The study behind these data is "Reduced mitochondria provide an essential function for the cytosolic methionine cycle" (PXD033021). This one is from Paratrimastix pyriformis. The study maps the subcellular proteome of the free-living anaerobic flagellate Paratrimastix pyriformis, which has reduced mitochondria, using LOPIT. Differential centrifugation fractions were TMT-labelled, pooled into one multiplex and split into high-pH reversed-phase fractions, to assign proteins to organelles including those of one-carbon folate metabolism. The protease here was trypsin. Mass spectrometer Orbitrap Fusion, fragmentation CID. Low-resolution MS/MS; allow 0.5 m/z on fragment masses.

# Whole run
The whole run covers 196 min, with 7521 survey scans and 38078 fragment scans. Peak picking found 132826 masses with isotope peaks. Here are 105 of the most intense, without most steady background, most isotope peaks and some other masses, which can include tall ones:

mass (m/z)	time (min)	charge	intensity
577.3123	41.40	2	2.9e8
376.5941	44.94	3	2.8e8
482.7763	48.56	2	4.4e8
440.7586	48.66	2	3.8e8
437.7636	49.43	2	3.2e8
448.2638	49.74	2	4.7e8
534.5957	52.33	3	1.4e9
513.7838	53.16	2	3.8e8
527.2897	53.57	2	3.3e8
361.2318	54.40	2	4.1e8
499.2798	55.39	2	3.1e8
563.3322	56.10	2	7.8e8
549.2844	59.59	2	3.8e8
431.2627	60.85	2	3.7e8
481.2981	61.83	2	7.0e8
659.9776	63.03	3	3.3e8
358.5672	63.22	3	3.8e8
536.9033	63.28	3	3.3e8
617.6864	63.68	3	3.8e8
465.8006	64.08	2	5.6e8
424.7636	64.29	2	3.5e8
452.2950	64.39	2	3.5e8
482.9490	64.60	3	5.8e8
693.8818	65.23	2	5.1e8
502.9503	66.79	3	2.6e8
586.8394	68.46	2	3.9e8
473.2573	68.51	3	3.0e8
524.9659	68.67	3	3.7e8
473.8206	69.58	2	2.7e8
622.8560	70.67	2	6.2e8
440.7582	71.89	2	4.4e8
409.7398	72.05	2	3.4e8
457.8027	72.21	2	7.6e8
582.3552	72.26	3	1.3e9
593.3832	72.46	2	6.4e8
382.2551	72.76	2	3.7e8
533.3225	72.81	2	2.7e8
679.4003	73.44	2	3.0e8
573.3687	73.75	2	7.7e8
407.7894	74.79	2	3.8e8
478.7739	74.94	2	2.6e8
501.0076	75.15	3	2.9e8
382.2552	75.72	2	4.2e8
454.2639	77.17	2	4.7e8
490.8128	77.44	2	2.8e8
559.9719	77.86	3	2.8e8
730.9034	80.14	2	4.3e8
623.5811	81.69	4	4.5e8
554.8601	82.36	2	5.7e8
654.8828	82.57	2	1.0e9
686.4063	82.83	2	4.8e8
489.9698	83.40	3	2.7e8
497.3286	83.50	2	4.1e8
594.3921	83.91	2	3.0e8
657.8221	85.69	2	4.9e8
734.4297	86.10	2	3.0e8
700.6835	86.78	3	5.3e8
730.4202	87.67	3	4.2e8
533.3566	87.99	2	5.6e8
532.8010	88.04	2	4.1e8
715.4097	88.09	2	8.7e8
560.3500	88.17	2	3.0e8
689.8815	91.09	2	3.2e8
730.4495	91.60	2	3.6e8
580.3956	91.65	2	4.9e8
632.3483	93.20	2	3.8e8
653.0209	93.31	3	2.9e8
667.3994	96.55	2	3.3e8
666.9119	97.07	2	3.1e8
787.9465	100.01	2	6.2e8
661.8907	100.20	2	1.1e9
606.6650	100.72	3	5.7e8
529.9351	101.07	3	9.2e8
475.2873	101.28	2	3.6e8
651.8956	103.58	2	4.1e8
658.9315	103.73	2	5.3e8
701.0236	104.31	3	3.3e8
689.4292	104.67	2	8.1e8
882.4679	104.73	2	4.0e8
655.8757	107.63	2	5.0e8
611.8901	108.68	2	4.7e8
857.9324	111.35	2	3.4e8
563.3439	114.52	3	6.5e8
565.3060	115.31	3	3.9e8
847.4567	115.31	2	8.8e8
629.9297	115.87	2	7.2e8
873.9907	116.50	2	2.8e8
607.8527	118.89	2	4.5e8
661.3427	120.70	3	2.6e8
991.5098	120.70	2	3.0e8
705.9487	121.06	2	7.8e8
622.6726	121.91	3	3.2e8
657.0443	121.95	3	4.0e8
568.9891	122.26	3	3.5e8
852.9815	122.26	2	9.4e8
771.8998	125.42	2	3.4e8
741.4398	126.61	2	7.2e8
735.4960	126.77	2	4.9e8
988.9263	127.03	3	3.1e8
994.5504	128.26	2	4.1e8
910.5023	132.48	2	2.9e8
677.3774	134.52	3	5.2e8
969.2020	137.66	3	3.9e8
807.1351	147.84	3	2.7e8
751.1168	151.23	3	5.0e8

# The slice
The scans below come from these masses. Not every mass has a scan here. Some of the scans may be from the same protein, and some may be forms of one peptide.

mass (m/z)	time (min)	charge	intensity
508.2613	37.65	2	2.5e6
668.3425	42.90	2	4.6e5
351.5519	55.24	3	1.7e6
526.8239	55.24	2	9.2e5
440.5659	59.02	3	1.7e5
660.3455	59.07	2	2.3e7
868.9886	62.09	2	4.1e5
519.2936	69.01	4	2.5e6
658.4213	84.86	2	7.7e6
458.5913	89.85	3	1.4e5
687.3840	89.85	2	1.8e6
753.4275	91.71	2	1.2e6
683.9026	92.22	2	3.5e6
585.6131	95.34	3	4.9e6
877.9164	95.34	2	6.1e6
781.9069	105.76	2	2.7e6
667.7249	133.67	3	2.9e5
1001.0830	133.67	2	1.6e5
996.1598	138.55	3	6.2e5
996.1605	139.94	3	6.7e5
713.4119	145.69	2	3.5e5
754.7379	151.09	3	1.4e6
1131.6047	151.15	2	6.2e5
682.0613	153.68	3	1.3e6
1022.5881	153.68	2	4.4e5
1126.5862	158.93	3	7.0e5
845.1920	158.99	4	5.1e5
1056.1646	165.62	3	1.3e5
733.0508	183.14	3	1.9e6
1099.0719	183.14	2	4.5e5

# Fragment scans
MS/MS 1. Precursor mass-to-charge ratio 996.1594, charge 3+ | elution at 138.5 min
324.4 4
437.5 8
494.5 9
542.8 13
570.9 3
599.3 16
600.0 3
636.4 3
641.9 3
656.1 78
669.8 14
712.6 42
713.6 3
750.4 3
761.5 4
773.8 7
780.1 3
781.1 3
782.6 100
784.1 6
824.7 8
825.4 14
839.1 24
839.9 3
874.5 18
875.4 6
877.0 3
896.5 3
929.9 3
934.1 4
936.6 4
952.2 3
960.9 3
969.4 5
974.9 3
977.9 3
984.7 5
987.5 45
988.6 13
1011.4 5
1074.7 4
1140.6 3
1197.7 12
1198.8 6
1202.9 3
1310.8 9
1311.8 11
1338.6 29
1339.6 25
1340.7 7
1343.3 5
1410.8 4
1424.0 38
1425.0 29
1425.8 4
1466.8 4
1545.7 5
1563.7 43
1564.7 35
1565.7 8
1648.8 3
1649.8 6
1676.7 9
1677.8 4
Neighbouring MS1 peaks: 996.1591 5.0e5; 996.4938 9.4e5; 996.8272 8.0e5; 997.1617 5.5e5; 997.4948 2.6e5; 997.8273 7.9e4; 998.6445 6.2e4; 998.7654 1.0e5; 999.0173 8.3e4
Peak identities: b(7)++ = 494.5 | b(8)++ = 542.8 | y(10)++ = 570.9 | b(9)++ = 599.3 | b(10)++ = 656.1 | y(12)++ = 669.8 | b(11)++ = 712.6 | y(15)++ or y(6) = 782.6 | b(14)++ = 825.4 | y(16)++ = 839.1 | b(6) = 874.5 | b(6) 13C = 875.4 | y(18)++ = 952.2 | b(7) = 987.5 | y(9) = 1011.4 | b(19)++ = 1074.7 | y(10) = 1140.6 | b(9) = 1197.7 | b(9) 13C = 1198.8 | b(10) = 1310.8 | y(12) = 1338.6 | y(12) 13C = 1339.6 | b(11) = 1424.0 | b(11) 13C = 1425.0 | y(14) = 1466.8 | y(15)-H2O = 1545.7 | y(15) = 1563.7 | y(15) 13C = 1564.7 | b(14) = 1648.8 | y(16) = 1676.7 | y(16) 13C = 1677.8
Possible sequences: {"(tmt)-LNEC(cam)GALPLILPGAPTEGDGM(ox)SNMQR": 0.45, "(tmt)-LNEC(cam)GALPLILPGAPTEGDGMSNM(ox)QR": 0.45}
From: HECT E3 ubiquitin ligase (PAPYR_11101, A0ABQ8U8Q8)

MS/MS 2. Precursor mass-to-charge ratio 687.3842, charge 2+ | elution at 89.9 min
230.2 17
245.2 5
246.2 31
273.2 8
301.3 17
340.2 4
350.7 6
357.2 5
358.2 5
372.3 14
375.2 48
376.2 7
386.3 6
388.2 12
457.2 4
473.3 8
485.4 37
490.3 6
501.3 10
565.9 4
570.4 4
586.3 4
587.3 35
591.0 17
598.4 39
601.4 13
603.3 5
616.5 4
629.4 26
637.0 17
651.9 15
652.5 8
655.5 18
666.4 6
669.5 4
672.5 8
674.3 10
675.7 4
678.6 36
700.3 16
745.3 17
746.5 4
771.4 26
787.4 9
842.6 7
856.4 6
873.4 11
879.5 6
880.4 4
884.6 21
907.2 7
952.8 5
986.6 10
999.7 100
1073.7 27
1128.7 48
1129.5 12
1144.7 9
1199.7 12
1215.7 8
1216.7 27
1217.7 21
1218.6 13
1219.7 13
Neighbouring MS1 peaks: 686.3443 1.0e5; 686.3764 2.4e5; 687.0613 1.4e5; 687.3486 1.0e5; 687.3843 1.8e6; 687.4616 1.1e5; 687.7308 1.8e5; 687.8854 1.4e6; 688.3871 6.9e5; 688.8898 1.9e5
Peak identities: y(2) = 246.2 | a(1) = 273.2 | b(1) = 301.3 | y(3)-H2O = 357.2 | y(3) = 375.2 | y(3) 13C = 376.2 | b(2) = 388.2 | a(3) or y(4)-NH3 = 473.3 | y(4) = 490.3 | b(3) = 501.3 | y(5)-NH3 = 586.3 | a(4) = 601.4 | y(5) = 603.3 | b(4) = 629.4 | y(6) = 674.3 | p-H2O++ = 678.6 | b(5) = 700.3 | y(7) = 745.3 | y(7) 13C = 746.5 | b(6) = 771.4 | y(8)-NH3 = 856.4 | y(8) = 873.4 | b(7) = 884.6 | y(9) = 986.6 | b(8) = 999.7 | y(10) = 1073.7 | b(9) = 1128.7 | b(9) 13C = 1129.5 | b(10) = 1199.7
Possible sequences: {"(tmt)-ASLQAALDEAR": 0.99}
From: Nucleoprotein TPR (PAPYR_10645, A0ABQ8U850)

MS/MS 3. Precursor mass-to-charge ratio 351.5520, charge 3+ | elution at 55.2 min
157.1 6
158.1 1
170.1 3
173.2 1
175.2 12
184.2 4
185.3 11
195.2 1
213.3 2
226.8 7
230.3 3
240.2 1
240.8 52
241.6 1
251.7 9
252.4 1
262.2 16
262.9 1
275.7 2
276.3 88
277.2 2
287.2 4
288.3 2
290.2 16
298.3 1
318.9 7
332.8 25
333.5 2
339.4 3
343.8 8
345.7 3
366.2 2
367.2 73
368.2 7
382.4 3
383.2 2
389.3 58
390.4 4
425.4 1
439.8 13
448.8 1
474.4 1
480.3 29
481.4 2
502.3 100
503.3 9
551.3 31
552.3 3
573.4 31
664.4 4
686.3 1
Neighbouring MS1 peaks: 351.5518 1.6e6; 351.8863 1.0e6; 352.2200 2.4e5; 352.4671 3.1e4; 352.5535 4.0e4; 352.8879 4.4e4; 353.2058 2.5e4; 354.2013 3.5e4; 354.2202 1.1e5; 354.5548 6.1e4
Peak identities: y(1)-H2O = 157.1 | y(1) = 175.2 | b(1)++ = 184.2 | b(2)++ = 240.8 | y(5)++ = 287.2 | b(3)++ = 290.2 | a(1) = 339.4 | y(6)++ = 343.8 | b(1) = 367.2 | b(1) 13C = 368.2 | b(6)++ = 439.8 | b(2) = 480.3 | b(2) 13C = 481.4 | a(3) = 551.3 | y(5) = 573.4
Possible sequences: {"(tmt)-HLVADLR": 0.95}
From: Uncharacterized protein (PAPYR_3922, A0ABQ8USZ8)

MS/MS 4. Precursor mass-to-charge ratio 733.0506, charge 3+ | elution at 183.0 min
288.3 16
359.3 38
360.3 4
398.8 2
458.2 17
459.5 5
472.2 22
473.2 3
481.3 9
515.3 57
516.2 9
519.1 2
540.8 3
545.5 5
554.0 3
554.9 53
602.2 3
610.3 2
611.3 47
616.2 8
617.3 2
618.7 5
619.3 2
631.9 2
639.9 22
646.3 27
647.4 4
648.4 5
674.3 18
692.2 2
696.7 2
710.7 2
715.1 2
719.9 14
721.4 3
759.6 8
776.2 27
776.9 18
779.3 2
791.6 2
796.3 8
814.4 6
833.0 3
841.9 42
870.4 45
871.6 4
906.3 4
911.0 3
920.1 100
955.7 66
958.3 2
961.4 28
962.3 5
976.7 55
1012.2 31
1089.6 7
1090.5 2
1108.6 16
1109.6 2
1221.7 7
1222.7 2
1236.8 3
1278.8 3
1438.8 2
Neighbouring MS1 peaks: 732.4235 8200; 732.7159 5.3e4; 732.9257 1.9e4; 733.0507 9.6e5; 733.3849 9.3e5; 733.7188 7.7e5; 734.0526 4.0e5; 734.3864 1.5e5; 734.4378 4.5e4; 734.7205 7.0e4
Peak identities: y(2) = 288.3 | y(3) = 359.3 | y(3) 13C = 360.3 | y(4) = 458.2 | b(7)++ = 481.3 | y(5) = 515.3 | y(5) 13C = 516.2 | y(10)++ = 545.5 | b(8)++ = 554.9 | b(9)++ = 611.3 | b(4) = 616.2 | b(4) 13C = 617.3 | y(11)++ = 618.7 | b(10)++ = 639.9 | y(6) = 646.3 | y(6) 13C = 647.4 | y(12)++ = 692.2 | b(11)++ = 719.9 | y(7) = 759.6 | b(12)++ = 776.2 | b(6)-H2O = 796.3 | b(6) = 814.4 | b(13)-H2O++ = 833.0 | b(13)++ = 841.9 | b(14)++ = 870.4 | b(15)-H2O++ = 911.0 | b(15)++ = 920.1 | b(16)++ = 955.7 | b(7) = 961.4 | b(7) 13C = 962.3 | y(9) = 976.7 | b(17)++ = 1012.2 | y(10) = 1089.6 | b(8) = 1108.6 | b(8) 13C = 1109.6 | b(9) = 1221.7 | b(9) 13C = 1222.7 | y(11) = 1236.8 | b(10) = 1278.8 | b(11) = 1438.8
Possible sequences: {"(tmt)-AEADPTFFLGC(cam)LMGVALR": 0.99}
From: HECT E3 ubiquitin ligase (PAPYR_11101, A0ABQ8U8Q8)

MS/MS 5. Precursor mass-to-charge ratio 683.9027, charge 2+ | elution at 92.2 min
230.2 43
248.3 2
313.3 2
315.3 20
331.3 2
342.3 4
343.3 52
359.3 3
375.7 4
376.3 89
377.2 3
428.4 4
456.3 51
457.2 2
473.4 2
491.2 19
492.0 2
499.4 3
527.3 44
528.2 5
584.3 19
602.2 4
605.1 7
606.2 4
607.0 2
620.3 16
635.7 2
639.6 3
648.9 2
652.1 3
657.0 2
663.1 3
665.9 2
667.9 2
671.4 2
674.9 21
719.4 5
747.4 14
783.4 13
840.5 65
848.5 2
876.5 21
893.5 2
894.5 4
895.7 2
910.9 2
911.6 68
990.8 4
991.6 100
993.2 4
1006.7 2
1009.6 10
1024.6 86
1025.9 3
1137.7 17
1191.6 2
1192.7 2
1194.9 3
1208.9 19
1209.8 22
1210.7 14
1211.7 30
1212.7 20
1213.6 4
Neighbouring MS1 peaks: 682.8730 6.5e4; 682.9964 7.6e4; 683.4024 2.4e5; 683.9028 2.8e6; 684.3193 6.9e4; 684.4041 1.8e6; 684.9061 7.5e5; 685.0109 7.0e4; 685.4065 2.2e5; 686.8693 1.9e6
Peak identities: a(1) = 315.3 | b(1) = 343.3 | y(1)-NH3 = 359.3 | y(1) = 376.3 | y(1) 13C = 377.2 | a(2) = 428.4 | b(2) = 456.3 | b(2) 13C = 457.2 | y(2) = 491.2 | a(3) = 499.4 | b(3) = 527.3 | b(3) 13C = 528.2 | b(4) = 584.3 | y(3)-H2O = 602.2 | y(3) = 620.3 | p-H2O++ = 674.9 | a(5) = 719.4 | b(5) = 747.4 | y(4) = 783.4 | y(5) = 840.5 | b(6) = 876.5 | y(6)-H2O = 893.5 | y(6)-NH3 = 894.5 | y(6)-NH3 13C = 895.7 | y(6) = 911.6 | b(7) = 991.6 | y(7) = 1024.6
Possible sequences: {"(tmt)-ILAGYEDK(tmt)": 0.99}
From: Inosine triphosphate pyrophosphatase (PAPYR_8780, A0ABQ8UFI1)

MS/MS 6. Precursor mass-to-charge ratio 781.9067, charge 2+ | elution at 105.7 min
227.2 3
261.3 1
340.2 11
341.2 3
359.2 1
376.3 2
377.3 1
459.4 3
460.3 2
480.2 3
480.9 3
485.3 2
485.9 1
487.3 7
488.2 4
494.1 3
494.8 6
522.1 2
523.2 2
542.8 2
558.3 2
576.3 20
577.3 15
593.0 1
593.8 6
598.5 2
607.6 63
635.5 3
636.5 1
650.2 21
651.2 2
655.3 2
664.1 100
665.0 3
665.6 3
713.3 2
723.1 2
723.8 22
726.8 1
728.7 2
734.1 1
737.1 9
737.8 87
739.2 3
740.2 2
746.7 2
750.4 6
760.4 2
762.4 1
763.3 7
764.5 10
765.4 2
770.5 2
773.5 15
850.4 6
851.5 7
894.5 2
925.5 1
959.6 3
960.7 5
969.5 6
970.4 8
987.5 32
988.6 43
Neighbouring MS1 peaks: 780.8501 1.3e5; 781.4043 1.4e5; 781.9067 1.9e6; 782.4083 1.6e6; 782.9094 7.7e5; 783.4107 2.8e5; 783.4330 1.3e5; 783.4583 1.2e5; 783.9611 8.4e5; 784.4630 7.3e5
Peak identities: y(5) = 576.3 | b(8)++ or a(3) = 607.6 | b(3) = 635.5 | b(3) 13C = 636.5 | b(9)++ = 664.1 | b(10)++ = 737.8 | b(4) = 763.3 | b(5) = 850.4 | a(6) = 959.6 | b(6)-H2O = 969.5 | b(6)-NH3 = 970.4 | b(6) = 987.5
Possible sequences: {"(tmt)-EYLQSHPELFA": 0.98}
From: Inosine triphosphate pyrophosphatase (PAPYR_8780, A0ABQ8UFI1)

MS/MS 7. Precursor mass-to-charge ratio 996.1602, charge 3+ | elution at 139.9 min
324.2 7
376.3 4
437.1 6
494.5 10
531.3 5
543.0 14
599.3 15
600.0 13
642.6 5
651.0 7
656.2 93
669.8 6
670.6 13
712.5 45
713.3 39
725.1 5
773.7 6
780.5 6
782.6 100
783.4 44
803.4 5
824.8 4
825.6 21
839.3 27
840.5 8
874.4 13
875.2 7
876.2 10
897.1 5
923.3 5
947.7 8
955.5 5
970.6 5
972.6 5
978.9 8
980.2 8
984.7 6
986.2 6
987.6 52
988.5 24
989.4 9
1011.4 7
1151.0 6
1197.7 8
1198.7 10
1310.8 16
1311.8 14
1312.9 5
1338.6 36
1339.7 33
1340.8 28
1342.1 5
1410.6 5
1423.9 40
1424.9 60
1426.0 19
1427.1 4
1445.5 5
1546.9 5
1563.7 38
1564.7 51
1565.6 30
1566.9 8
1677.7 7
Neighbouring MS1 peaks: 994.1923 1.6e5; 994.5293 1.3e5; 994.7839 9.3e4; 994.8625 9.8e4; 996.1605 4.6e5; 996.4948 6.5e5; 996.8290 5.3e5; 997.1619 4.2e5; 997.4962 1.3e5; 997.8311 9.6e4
Peak identities: b(7)++ = 494.5 | b(8)++ = 543.0 | b(9)++ = 599.3 | y(12)++ = 669.8 | b(11)++ = 712.5 | b(13)-H2O++ = 780.5 | y(15)++ = 782.6 | b(5) = 803.4 | y(7) or y(16)++ = 839.3 | b(6) = 874.4 | b(7)-NH3 = 970.6 | b(7) = 987.6 | b(7) 13C = 988.5 | y(9) = 1011.4 | b(9) = 1197.7 | b(10) = 1310.8 | b(10) 13C = 1311.8 | y(12) = 1338.6 | y(12) 13C = 1339.7 | b(11) = 1423.9 | y(15) = 1563.7
Possible sequences: {"(tmt)-LNEC(cam)GALPLILPGAPTEGDGMSNM(ox)QR": 0.50, "(tmt)-LNEC(cam)GALPLILPGAPTEGDGM(ox)SNMQR": 0.40}
From: HECT E3 ubiquitin ligase (PAPYR_11101, A0ABQ8U8Q8)

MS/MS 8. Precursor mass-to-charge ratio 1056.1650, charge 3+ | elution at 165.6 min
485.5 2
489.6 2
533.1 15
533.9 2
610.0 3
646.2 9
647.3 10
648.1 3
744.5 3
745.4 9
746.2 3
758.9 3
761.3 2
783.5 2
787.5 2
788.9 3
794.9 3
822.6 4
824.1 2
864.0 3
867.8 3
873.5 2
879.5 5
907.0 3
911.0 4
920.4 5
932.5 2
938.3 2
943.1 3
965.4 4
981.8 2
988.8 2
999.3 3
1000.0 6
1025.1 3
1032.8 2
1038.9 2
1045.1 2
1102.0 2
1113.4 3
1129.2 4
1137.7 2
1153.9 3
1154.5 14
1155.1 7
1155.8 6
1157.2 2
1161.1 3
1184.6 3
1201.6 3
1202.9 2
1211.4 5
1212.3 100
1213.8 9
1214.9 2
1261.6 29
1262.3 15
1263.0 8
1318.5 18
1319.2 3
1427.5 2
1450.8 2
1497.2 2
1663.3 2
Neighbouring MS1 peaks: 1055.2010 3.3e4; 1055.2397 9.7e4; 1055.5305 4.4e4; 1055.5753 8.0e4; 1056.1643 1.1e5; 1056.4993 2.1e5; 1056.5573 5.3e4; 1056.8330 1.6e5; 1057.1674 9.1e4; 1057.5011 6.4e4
Peak identities: b(4) = 533.1 | b(4) 13C = 533.9 | b(5) = 646.2 | b(6) = 745.4 | b(6) 13C = 746.2 | b(15)++ = 907.0 | y(14)++ = 943.1 | y(18)++ = 1154.5 | y(20)++ = 1261.6 | y(24)++ = 1497.2
Possible sequences: {"(ac)-MDDELVDPVILQLEC(cam)DGDHPNDDLK(tmt)": 0.85}
From: Uncharacterized protein (PAPYR_3922, A0ABQ8USZ8)

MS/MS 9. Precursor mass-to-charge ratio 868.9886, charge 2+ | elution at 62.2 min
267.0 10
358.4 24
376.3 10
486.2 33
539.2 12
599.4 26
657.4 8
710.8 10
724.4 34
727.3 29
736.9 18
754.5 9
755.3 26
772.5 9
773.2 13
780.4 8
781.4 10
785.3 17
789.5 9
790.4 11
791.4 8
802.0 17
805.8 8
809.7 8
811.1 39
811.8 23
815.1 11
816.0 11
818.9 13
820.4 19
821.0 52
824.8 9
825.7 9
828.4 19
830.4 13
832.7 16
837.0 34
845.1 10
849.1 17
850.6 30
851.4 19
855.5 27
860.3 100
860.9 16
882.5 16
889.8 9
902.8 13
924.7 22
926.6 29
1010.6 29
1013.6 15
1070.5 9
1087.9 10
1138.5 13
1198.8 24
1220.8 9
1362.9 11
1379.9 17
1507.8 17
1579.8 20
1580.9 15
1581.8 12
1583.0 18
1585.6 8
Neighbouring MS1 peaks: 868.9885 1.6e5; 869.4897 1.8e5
Peak identities: b(1) or y(1)-H2O = 358.4 | y(1) = 376.3 | b(2) = 486.2 | y(2) = 539.2 | b(3) = 599.4 | y(4) = 724.4 | b(4) = 727.3 | y(5) = 811.1 | b(5) = 855.5 | p-H2O++ = 860.3 | y(6) = 882.5 | b(6) = 926.6 | y(7) = 1010.6 | b(7) = 1013.6 | b(8) = 1070.5 | y(8) = 1138.5 | b(9) = 1198.8 | y(10) = 1379.9
Possible sequences: {"(tmt)-QQLQQASGQYK(tmt)": 0.99}
From: Nucleoprotein TPR (PAPYR_10645, A0ABQ8U850)

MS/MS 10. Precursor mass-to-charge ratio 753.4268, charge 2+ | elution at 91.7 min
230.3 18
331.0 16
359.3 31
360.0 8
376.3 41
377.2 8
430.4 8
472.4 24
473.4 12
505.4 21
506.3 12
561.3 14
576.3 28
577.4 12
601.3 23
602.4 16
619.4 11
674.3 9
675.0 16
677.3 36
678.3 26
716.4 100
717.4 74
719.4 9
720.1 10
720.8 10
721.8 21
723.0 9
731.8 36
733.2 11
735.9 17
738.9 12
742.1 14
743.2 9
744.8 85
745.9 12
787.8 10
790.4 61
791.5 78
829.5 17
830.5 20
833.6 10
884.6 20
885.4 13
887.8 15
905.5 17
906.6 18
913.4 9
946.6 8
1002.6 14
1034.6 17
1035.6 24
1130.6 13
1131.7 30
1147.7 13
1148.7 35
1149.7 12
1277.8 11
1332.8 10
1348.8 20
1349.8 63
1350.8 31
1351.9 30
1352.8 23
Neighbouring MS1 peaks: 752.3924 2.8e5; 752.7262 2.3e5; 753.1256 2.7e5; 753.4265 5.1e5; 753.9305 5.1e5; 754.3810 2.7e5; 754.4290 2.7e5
Peak identities: b(1) = 359.3 | y(1) = 376.3 | y(1) 13C = 377.2 | b(2) = 472.4 | y(2) = 505.4 | y(3) = 576.3 | y(3) 13C = 577.4 | b(3) = 601.3 | y(4) = 677.3 | b(4) = 716.4 | p-H2O++ = 744.8 | y(5) = 790.4 | b(5) = 829.5 | y(6) = 905.5 | y(7) = 1034.6 | b(8) or y(8)-NH3 = 1130.6 | y(8) = 1147.7
Possible sequences: {"(tmt)-EIEDLTAEK(tmt)": 0.99}
From: Nucleoprotein TPR (PAPYR_10645, A0ABQ8U850)

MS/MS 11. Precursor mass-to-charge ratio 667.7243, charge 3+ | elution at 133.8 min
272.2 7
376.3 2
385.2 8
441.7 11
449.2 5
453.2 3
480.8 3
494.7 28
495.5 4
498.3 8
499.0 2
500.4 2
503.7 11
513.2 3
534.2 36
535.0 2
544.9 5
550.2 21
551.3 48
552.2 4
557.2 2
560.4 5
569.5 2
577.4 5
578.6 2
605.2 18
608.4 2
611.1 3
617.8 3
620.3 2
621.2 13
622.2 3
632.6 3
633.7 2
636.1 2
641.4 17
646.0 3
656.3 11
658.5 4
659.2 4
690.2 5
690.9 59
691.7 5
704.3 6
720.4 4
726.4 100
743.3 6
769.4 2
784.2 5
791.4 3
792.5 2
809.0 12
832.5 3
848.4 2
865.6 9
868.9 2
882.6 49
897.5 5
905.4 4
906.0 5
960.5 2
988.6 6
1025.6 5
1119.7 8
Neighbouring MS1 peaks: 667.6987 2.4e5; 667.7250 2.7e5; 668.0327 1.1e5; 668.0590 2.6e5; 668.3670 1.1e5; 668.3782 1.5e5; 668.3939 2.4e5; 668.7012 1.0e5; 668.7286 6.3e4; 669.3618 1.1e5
Peak identities: y(2) = 272.2 | y(3) = 385.2 | y(8)++ = 441.7 | b(7)++ = 503.7 | y(5)-H2O or b(8)-H2O++ = 551.3 | b(8)++ = 560.4 | y(5) = 569.5 | y(11)++ = 605.2 | y(6) = 656.3 | b(13)++ = 809.0 | b(14)++ = 865.6 | y(8) = 882.6 | b(7)-H2O = 988.6 | b(8) = 1119.7
Possible sequences: {"(tmt)-YVATQLTLPESAILPR": 0.99}
From: Phosphatidylinositol 3-kinase 1 (PAPYR_272, A0ABQ8UWS0)

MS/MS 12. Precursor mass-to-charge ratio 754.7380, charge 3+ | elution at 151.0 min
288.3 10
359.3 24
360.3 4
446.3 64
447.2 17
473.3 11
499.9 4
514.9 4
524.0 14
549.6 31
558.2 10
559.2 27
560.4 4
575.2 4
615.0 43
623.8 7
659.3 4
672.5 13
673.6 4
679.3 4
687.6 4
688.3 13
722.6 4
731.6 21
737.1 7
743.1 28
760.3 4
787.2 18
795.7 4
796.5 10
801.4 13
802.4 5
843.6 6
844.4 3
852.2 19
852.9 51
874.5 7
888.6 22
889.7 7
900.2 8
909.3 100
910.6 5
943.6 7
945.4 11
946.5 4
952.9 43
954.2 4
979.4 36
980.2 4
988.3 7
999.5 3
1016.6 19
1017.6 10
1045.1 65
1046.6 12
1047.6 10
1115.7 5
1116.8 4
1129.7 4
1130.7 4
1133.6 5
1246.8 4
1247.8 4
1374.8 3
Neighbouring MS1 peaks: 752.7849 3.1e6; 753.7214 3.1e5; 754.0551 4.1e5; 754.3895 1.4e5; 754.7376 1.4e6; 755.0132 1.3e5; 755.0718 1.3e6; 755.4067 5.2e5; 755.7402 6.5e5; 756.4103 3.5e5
Peak identities: y(2) = 288.3 | y(3) = 359.3 | y(3) 13C = 360.3 | y(4) or b(2) = 446.3 | b(7)++ = 473.3 | y(9)-H2O++ = 499.9 | b(8)++ = 524.0 | b(9)-H2O++ or b(3)-NH3 = 558.2 | b(3) = 575.2 | b(10)-H2O++ = 615.0 | b(10)++ = 623.8 | y(6) = 672.5 | y(6) 13C = 673.6 | b(4) = 688.3 | b(12)-H2O++ = 722.6 | b(12)++ = 731.6 | y(7) = 801.4 | y(7) 13C = 802.4 | b(14)-H2O++ = 843.6 | b(14)++ = 852.9 | b(6) = 874.5 | y(8) = 888.6 | y(8) 13C = 889.7 | b(15)-H2O++ or y(17)-H2O++ = 900.2 | y(17)++ or b(15)++ = 909.3 | b(16)-H2O++ = 943.6 | b(7) = 945.4 | b(7) 13C = 946.5 | b(16)++ = 952.9 | b(17)-H2O++ = 979.4 | y(9) = 1016.6 | y(9) 13C = 1017.6 | b(8) = 1046.6 | b(8) 13C = 1047.6 | y(10) = 1129.7 | b(9) = 1133.6 | b(10) = 1246.8 | b(11) = 1374.8
Possible sequences: {"(tmt)-SEELADATSLQSELLSAIR": 0.99}
From: Nucleoprotein TPR (PAPYR_10645, A0ABQ8U850)

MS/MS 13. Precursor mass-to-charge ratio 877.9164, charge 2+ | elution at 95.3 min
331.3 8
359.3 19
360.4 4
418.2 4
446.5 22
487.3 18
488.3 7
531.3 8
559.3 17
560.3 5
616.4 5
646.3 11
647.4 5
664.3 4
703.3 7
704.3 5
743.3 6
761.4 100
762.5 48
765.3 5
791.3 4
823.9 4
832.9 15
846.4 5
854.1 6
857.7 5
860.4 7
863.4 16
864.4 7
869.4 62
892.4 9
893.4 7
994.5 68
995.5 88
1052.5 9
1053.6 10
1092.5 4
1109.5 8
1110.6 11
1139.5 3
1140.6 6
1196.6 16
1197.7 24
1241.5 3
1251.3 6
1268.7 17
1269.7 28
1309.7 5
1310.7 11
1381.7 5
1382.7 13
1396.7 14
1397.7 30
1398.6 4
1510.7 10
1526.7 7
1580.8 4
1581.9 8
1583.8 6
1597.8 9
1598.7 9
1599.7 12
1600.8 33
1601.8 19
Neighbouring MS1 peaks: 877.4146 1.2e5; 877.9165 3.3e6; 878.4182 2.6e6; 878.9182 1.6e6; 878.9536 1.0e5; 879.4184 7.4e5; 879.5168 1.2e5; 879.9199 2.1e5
Peak identities: a(1) = 331.3 | b(1) = 359.3 | b(1) 13C = 360.4 | a(2) = 418.2 | y(4) = 487.3 | y(4) 13C = 488.3 | a(3) = 531.3 | b(3) = 559.3 | b(3) 13C = 560.3 | y(5) = 616.4 | b(4) = 646.3 | b(4) 13C = 647.4 | y(6) = 703.3 | b(5)-H2O = 743.3 | b(5) = 761.4 | b(5) 13C = 762.5 | y(7)-NH3 = 846.4 | y(7) = 863.4 | b(6) = 892.4 | y(8) = 994.5 | b(7) = 1052.5 | y(9)-NH3 = 1092.5 | y(9) = 1109.5 | b(8) = 1139.5 | y(10) = 1196.6 | b(9) = 1268.7 | y(11) = 1309.7 | b(10) = 1381.7 | y(12) = 1396.7 | b(12) = 1580.8
Possible sequences: {"(tmt)-ESLSDMC(cam)SELQAR": 0.99}
From: HECT E3 ubiquitin ligase (PAPYR_11101, A0ABQ8U8Q8)

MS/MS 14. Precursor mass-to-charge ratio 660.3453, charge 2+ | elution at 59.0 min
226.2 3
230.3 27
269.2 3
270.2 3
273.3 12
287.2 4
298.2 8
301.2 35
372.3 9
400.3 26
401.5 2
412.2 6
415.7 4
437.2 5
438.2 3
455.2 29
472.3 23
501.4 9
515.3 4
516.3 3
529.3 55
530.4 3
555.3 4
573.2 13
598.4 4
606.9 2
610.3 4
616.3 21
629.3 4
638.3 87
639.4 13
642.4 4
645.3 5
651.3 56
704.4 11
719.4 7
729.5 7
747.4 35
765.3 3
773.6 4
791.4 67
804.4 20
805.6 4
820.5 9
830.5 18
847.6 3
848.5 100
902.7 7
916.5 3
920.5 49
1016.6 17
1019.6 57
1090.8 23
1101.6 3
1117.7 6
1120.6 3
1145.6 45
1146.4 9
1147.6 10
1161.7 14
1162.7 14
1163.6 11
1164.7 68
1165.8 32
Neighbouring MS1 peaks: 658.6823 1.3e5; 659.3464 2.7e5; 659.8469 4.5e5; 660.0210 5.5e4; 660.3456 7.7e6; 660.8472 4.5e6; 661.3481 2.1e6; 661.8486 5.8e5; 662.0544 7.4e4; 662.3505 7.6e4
Peak identities: a(1) = 273.3 | b(1) = 301.2 | a(2) = 372.3 | b(2) = 400.3 | b(2) 13C = 401.5 | y(4)-NH3 = 455.2 | y(4) = 472.3 | a(3) = 501.4 | b(3) = 529.3 | b(3) 13C = 530.4 | y(5)-H2O = 555.3 | y(5) = 573.2 | b(4)-H2O = 598.4 | b(4) = 616.3 | p-H2O++ = 651.3 | y(6) = 704.4 | b(5)-H2O = 729.5 | b(5) = 747.4 | y(7) = 791.4 | a(6) = 820.5 | b(6)-H2O = 830.5 | b(6) = 848.5 | y(8) = 920.5 | b(8) = 1016.6 | y(9) = 1019.6 | a(9) = 1117.7 | b(9) = 1145.6 | b(9) 13C = 1146.4
Possible sequences: {"(tmt)-AVESMTPAER": 0.99}
From: HECT E3 ubiquitin ligase (PAPYR_11101, A0ABQ8U8Q8)

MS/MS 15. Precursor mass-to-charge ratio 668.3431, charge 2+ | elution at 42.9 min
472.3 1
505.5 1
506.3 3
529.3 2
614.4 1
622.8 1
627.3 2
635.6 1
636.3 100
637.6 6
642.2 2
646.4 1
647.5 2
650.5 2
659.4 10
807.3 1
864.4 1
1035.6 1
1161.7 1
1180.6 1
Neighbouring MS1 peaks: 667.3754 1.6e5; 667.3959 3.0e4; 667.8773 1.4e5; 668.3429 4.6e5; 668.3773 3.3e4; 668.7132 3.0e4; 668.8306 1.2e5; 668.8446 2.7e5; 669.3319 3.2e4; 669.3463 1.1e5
Peak identities: y(4) = 472.3 | b(3) = 529.3 | p-H2O++ = 659.4
Possible sequences: {"(tmt)-AVESM(ox)TPAER": 0.90}
From: HECT E3 ubiquitin ligase (PAPYR_11101, A0ABQ8U8Q8)

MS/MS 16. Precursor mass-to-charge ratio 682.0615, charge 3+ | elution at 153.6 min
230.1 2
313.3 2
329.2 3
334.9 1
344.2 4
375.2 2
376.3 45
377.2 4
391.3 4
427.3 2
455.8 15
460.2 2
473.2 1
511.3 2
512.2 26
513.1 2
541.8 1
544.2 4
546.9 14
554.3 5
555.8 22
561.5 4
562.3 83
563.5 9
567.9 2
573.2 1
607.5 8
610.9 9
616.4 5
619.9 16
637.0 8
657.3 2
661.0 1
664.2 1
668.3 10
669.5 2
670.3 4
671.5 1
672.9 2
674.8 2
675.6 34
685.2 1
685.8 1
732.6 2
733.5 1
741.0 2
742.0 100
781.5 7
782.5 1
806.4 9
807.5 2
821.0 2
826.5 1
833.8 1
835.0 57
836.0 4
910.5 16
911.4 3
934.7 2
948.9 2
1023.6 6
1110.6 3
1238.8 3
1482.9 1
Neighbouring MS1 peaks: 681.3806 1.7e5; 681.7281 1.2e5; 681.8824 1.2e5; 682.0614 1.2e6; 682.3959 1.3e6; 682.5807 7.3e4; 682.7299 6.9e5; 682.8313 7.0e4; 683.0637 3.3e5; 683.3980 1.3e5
Peak identities: b(1) = 344.2 | y(1) = 376.3 | y(1) 13C = 377.2 | b(5)++ = 391.3 | b(6)++ = 455.8 | y(6)++ = 511.3 | b(7)++ = 512.2 | y(2)-H2O = 544.2 | b(8)-H2O++ = 546.9 | b(3) = 554.3 | b(8)++ = 555.8 | y(2) = 562.3 | y(2) 13C = 563.5 | b(9)-H2O++ = 610.9 | b(9)++ = 619.9 | b(4) = 668.3 | y(3) = 675.6 | b(11)++ = 742.0 | b(5) = 781.5 | b(5) 13C = 782.5 | y(4) = 806.4 | y(4) 13C = 807.5 | b(12)++ = 835.0 | b(6) = 910.5 | b(6) 13C = 911.4 | b(7) = 1023.6 | b(8) = 1110.6 | b(9) = 1238.8
Possible sequences: {"(tmt)-NPLNLELSQMLWK(tmt)": 0.99}
From: HECT E3 ubiquitin ligase (PAPYR_11101, A0ABQ8U8Q8)

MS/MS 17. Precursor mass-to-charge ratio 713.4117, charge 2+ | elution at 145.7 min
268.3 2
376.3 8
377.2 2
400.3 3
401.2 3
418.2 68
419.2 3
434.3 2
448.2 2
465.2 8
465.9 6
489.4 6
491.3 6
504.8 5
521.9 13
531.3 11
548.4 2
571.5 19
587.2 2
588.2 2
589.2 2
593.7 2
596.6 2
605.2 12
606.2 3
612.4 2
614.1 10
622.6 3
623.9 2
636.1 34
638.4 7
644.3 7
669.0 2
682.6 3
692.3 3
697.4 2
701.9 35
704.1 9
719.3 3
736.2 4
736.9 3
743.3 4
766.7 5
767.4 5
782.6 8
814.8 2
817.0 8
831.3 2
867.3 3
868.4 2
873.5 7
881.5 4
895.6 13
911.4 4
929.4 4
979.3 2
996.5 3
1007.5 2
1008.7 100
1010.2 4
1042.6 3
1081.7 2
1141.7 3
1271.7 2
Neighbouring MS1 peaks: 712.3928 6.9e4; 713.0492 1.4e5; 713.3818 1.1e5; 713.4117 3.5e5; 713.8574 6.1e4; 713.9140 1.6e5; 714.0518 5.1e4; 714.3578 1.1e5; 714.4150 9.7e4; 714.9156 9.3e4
Peak identities: y(4)-H2O = 400.3 | y(4)-NH3 = 401.2 | y(4) = 418.2 | y(4) 13C = 419.2 | y(5) = 531.3 | b(4) = 612.4 | y(6) = 644.3 | p-H2O++ = 704.1 | b(6) = 782.6 | b(7) = 895.6 | b(8) = 1008.7
Possible sequences: {"(tmt)-DPGLAVLIPTSN": 0.99}
From: HECT E3 ubiquitin ligase (PAPYR_11101, A0ABQ8U8Q8)

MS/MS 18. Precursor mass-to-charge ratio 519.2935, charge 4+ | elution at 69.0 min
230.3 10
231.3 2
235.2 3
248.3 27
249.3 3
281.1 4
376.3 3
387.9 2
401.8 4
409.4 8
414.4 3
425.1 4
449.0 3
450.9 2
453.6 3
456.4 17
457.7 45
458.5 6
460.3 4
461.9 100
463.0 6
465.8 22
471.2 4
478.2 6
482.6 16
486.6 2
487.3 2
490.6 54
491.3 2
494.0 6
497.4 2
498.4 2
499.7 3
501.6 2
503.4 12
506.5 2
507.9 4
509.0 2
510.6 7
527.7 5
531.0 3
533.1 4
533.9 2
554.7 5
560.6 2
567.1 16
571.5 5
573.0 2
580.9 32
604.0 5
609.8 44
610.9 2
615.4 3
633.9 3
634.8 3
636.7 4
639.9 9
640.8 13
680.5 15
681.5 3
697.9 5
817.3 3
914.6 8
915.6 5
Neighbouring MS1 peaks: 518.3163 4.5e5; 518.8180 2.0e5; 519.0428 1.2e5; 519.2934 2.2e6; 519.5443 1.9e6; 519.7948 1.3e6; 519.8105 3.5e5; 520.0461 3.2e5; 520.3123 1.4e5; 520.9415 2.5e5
Peak identities: -
Possible sequences: unidentified

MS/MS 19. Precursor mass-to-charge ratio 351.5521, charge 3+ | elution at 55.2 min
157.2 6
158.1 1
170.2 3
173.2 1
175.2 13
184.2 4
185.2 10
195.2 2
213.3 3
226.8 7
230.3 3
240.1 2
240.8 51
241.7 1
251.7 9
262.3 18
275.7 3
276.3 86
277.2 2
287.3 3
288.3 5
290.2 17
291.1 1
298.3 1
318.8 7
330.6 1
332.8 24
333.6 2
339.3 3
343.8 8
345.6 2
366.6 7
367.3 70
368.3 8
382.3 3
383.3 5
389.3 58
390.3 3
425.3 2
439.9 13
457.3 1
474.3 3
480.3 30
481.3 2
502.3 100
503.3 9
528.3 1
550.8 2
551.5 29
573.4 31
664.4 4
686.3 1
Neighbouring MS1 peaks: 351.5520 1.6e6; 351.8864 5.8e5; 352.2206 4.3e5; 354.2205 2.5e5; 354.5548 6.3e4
The same precursor as scan 3 and at about the same time. Shared peaks include scan 3's b(2), b(2)++, b(3)++, b(6)++, y(1), y(5), y(5)++ and y(6)++.
Peak identities: y(1)-H2O = 157.2 | y(1) = 175.2 | b(1)++ = 184.2 | b(2)++ = 240.8 | y(5)++ = 287.3 | y(2) = 288.3 | b(3)++ = 290.2 | a(1) = 339.3 | y(6)++ = 343.8 | b(1) = 367.3 | b(1) 13C = 368.3 | b(5)++ = 383.3 | b(6)++ = 439.9 | y(4) = 474.3 | b(2) = 480.3 | b(2) 13C = 481.3 | a(3) = 551.5 | y(5) = 573.4
Possible sequences: {"(tmt)-HLVADLR": 0.95}
From: Uncharacterized protein (PAPYR_3922, A0ABQ8USZ8)

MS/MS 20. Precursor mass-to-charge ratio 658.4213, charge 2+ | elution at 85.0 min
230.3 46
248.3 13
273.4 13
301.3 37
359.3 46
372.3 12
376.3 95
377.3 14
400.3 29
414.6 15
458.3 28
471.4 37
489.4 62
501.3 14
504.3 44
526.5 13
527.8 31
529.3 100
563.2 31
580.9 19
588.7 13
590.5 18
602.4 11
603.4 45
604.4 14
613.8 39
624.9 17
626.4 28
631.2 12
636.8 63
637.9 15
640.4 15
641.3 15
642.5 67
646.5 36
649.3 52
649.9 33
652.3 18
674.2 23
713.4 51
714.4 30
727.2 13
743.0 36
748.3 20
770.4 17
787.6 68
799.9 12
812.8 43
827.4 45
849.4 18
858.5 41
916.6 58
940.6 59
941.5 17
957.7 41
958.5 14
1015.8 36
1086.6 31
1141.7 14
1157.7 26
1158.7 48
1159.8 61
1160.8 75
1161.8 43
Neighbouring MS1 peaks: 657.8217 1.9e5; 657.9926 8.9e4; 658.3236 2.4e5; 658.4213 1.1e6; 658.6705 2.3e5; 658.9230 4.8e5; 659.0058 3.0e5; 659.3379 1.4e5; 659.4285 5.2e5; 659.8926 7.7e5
Peak identities: -
Possible sequences: no reliable match

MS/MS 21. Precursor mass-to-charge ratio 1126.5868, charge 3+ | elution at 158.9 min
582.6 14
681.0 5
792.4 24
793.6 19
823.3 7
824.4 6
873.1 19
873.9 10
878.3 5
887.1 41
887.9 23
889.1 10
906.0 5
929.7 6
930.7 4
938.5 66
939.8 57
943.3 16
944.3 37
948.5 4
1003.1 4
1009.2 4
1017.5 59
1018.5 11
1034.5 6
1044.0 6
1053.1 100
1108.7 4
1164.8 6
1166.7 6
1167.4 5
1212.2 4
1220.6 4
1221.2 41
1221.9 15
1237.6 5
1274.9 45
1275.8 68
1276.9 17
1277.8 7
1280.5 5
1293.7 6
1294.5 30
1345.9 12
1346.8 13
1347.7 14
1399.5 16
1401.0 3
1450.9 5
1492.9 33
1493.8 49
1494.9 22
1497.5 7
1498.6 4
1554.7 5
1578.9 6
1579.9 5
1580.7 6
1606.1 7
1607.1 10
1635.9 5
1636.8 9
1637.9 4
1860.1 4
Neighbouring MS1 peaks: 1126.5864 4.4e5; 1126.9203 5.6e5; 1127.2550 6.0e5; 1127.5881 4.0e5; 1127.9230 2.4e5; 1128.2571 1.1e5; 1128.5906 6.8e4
Peak identities: y(5) = 582.6 | y(7) = 792.4 | b(14)++ = 887.1 | b(6) = 938.5 | b(15)++ = 943.3 | b(16)++ = 1017.5 | y(23)++ = 1220.6 | y(12) = 1274.9 | b(22)++ = 1293.7 | y(13) = 1345.9 | y(14) = 1492.9 | b(12) = 1578.9 | b(12) 13C = 1579.9 | y(15) = 1606.1 | b(13) = 1635.9
Possible sequences: {"(tmt)-DSFMLDPETLAEGHIFAPGSQIPLPVNPR": 0.90}
From: HECT E3 ubiquitin ligase (PAPYR_11101, A0ABQ8U8Q8)

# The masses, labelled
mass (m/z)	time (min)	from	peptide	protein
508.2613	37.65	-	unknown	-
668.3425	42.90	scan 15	(tmt)-AVESM(ox)TPAER	HECT E3 ubiquitin ligase (A0ABQ8U8Q8)
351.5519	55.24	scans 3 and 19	(tmt)-HLVADLR	Uncharacterized protein (A0ABQ8USZ8)
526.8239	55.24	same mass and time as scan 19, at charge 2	(tmt)-HLVADLR	Uncharacterized protein (A0ABQ8USZ8)
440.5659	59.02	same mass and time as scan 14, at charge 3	(tmt)-AVESMTPAER	HECT E3 ubiquitin ligase (A0ABQ8U8Q8)
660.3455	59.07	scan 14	(tmt)-AVESMTPAER	HECT E3 ubiquitin ligase (A0ABQ8U8Q8)
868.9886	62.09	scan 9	(tmt)-QQLQQASGQYK(tmt)	Nucleoprotein TPR (A0ABQ8U850)
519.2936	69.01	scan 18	unknown	-
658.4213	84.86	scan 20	unknown	-
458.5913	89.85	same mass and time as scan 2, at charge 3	(tmt)-ASLQAALDEAR	Nucleoprotein TPR (A0ABQ8U850)
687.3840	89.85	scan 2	(tmt)-ASLQAALDEAR	Nucleoprotein TPR (A0ABQ8U850)
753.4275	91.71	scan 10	(tmt)-EIEDLTAEK(tmt)	Nucleoprotein TPR (A0ABQ8U850)
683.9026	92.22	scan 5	(tmt)-ILAGYEDK(tmt)	Inosine triphosphate pyrophosphatase (A0ABQ8UFI1)
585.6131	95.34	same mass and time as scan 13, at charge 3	(tmt)-ESLSDMC(cam)SELQAR	HECT E3 ubiquitin ligase (A0ABQ8U8Q8)
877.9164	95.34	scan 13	(tmt)-ESLSDMC(cam)SELQAR	HECT E3 ubiquitin ligase (A0ABQ8U8Q8)
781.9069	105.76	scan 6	(tmt)-EYLQSHPELFA	Inosine triphosphate pyrophosphatase (A0ABQ8UFI1)
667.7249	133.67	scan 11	(tmt)-YVATQLTLPESAILPR	Phosphatidylinositol 3-kinase 1 (A0ABQ8UWS0)
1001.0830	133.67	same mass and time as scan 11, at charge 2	(tmt)-YVATQLTLPESAILPR	Phosphatidylinositol 3-kinase 1 (A0ABQ8UWS0)
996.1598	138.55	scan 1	(tmt)-LNEC(cam)GALPLILPGAPTEGDGM(ox)SNMQR (site uncertain)	HECT E3 ubiquitin ligase (A0ABQ8U8Q8)
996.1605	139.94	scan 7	(tmt)-LNEC(cam)GALPLILPGAPTEGDGMSNM(ox)QR (site uncertain)	HECT E3 ubiquitin ligase (A0ABQ8U8Q8)
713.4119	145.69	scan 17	(tmt)-DPGLAVLIPTSN	HECT E3 ubiquitin ligase (A0ABQ8U8Q8)
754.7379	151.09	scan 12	(tmt)-SEELADATSLQSELLSAIR	Nucleoprotein TPR (A0ABQ8U850)
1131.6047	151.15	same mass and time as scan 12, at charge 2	(tmt)-SEELADATSLQSELLSAIR	Nucleoprotein TPR (A0ABQ8U850)
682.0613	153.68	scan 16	(tmt)-NPLNLELSQMLWK(tmt)	HECT E3 ubiquitin ligase (A0ABQ8U8Q8)
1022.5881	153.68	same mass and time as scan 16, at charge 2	(tmt)-NPLNLELSQMLWK(tmt)	HECT E3 ubiquitin ligase (A0ABQ8U8Q8)
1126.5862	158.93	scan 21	(tmt)-DSFMLDPETLAEGHIFAPGSQIPLPVNPR	HECT E3 ubiquitin ligase (A0ABQ8U8Q8)
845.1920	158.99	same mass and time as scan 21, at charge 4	(tmt)-DSFMLDPETLAEGHIFAPGSQIPLPVNPR	HECT E3 ubiquitin ligase (A0ABQ8U8Q8)
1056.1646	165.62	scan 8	(ac)-MDDELVDPVILQLEC(cam)DGDHPNDDLK(tmt)	Uncharacterized protein (A0ABQ8USZ8)
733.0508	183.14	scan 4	(tmt)-AEADPTFFLGC(cam)LMGVALR	HECT E3 ubiquitin ligase (A0ABQ8U8Q8)
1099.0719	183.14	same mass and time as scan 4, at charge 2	(tmt)-AEADPTFFLGC(cam)LMGVALR	HECT E3 ubiquitin ligase (A0ABQ8U8Q8)

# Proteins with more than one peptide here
- Scans 1, 4, 7, 13, 14, 15, 16, 17 and 21: 7 peptides of HECT E3 ubiquitin ligase (PAPYR_11101, A0ABQ8U8Q8). These scans cover residues 3214-3226, 3231-3242, 3252-3298, 3301-3313, 3392-3417 and 3487-3496 of its 3582 residues.
- Scans 2, 9, 10 and 12: 4 peptides of Nucleoprotein TPR (PAPYR_10645, A0ABQ8U850). These scans cover residues 234-242, 403-413, 462-480 and 1196-1206 of its 1552 residues.
- Scans 3, 8 and 19: 2 peptides of Uncharacterized protein (PAPYR_3922, A0ABQ8USZ8). These scans cover residues 1-32 of its 260 residues.
- Scans 5 and 6: 2 peptides of Inosine triphosphate pyrophosphatase (PAPYR_8780, A0ABQ8UFI1). These scans cover residues 97-104 and 180-190 of its 190 residues.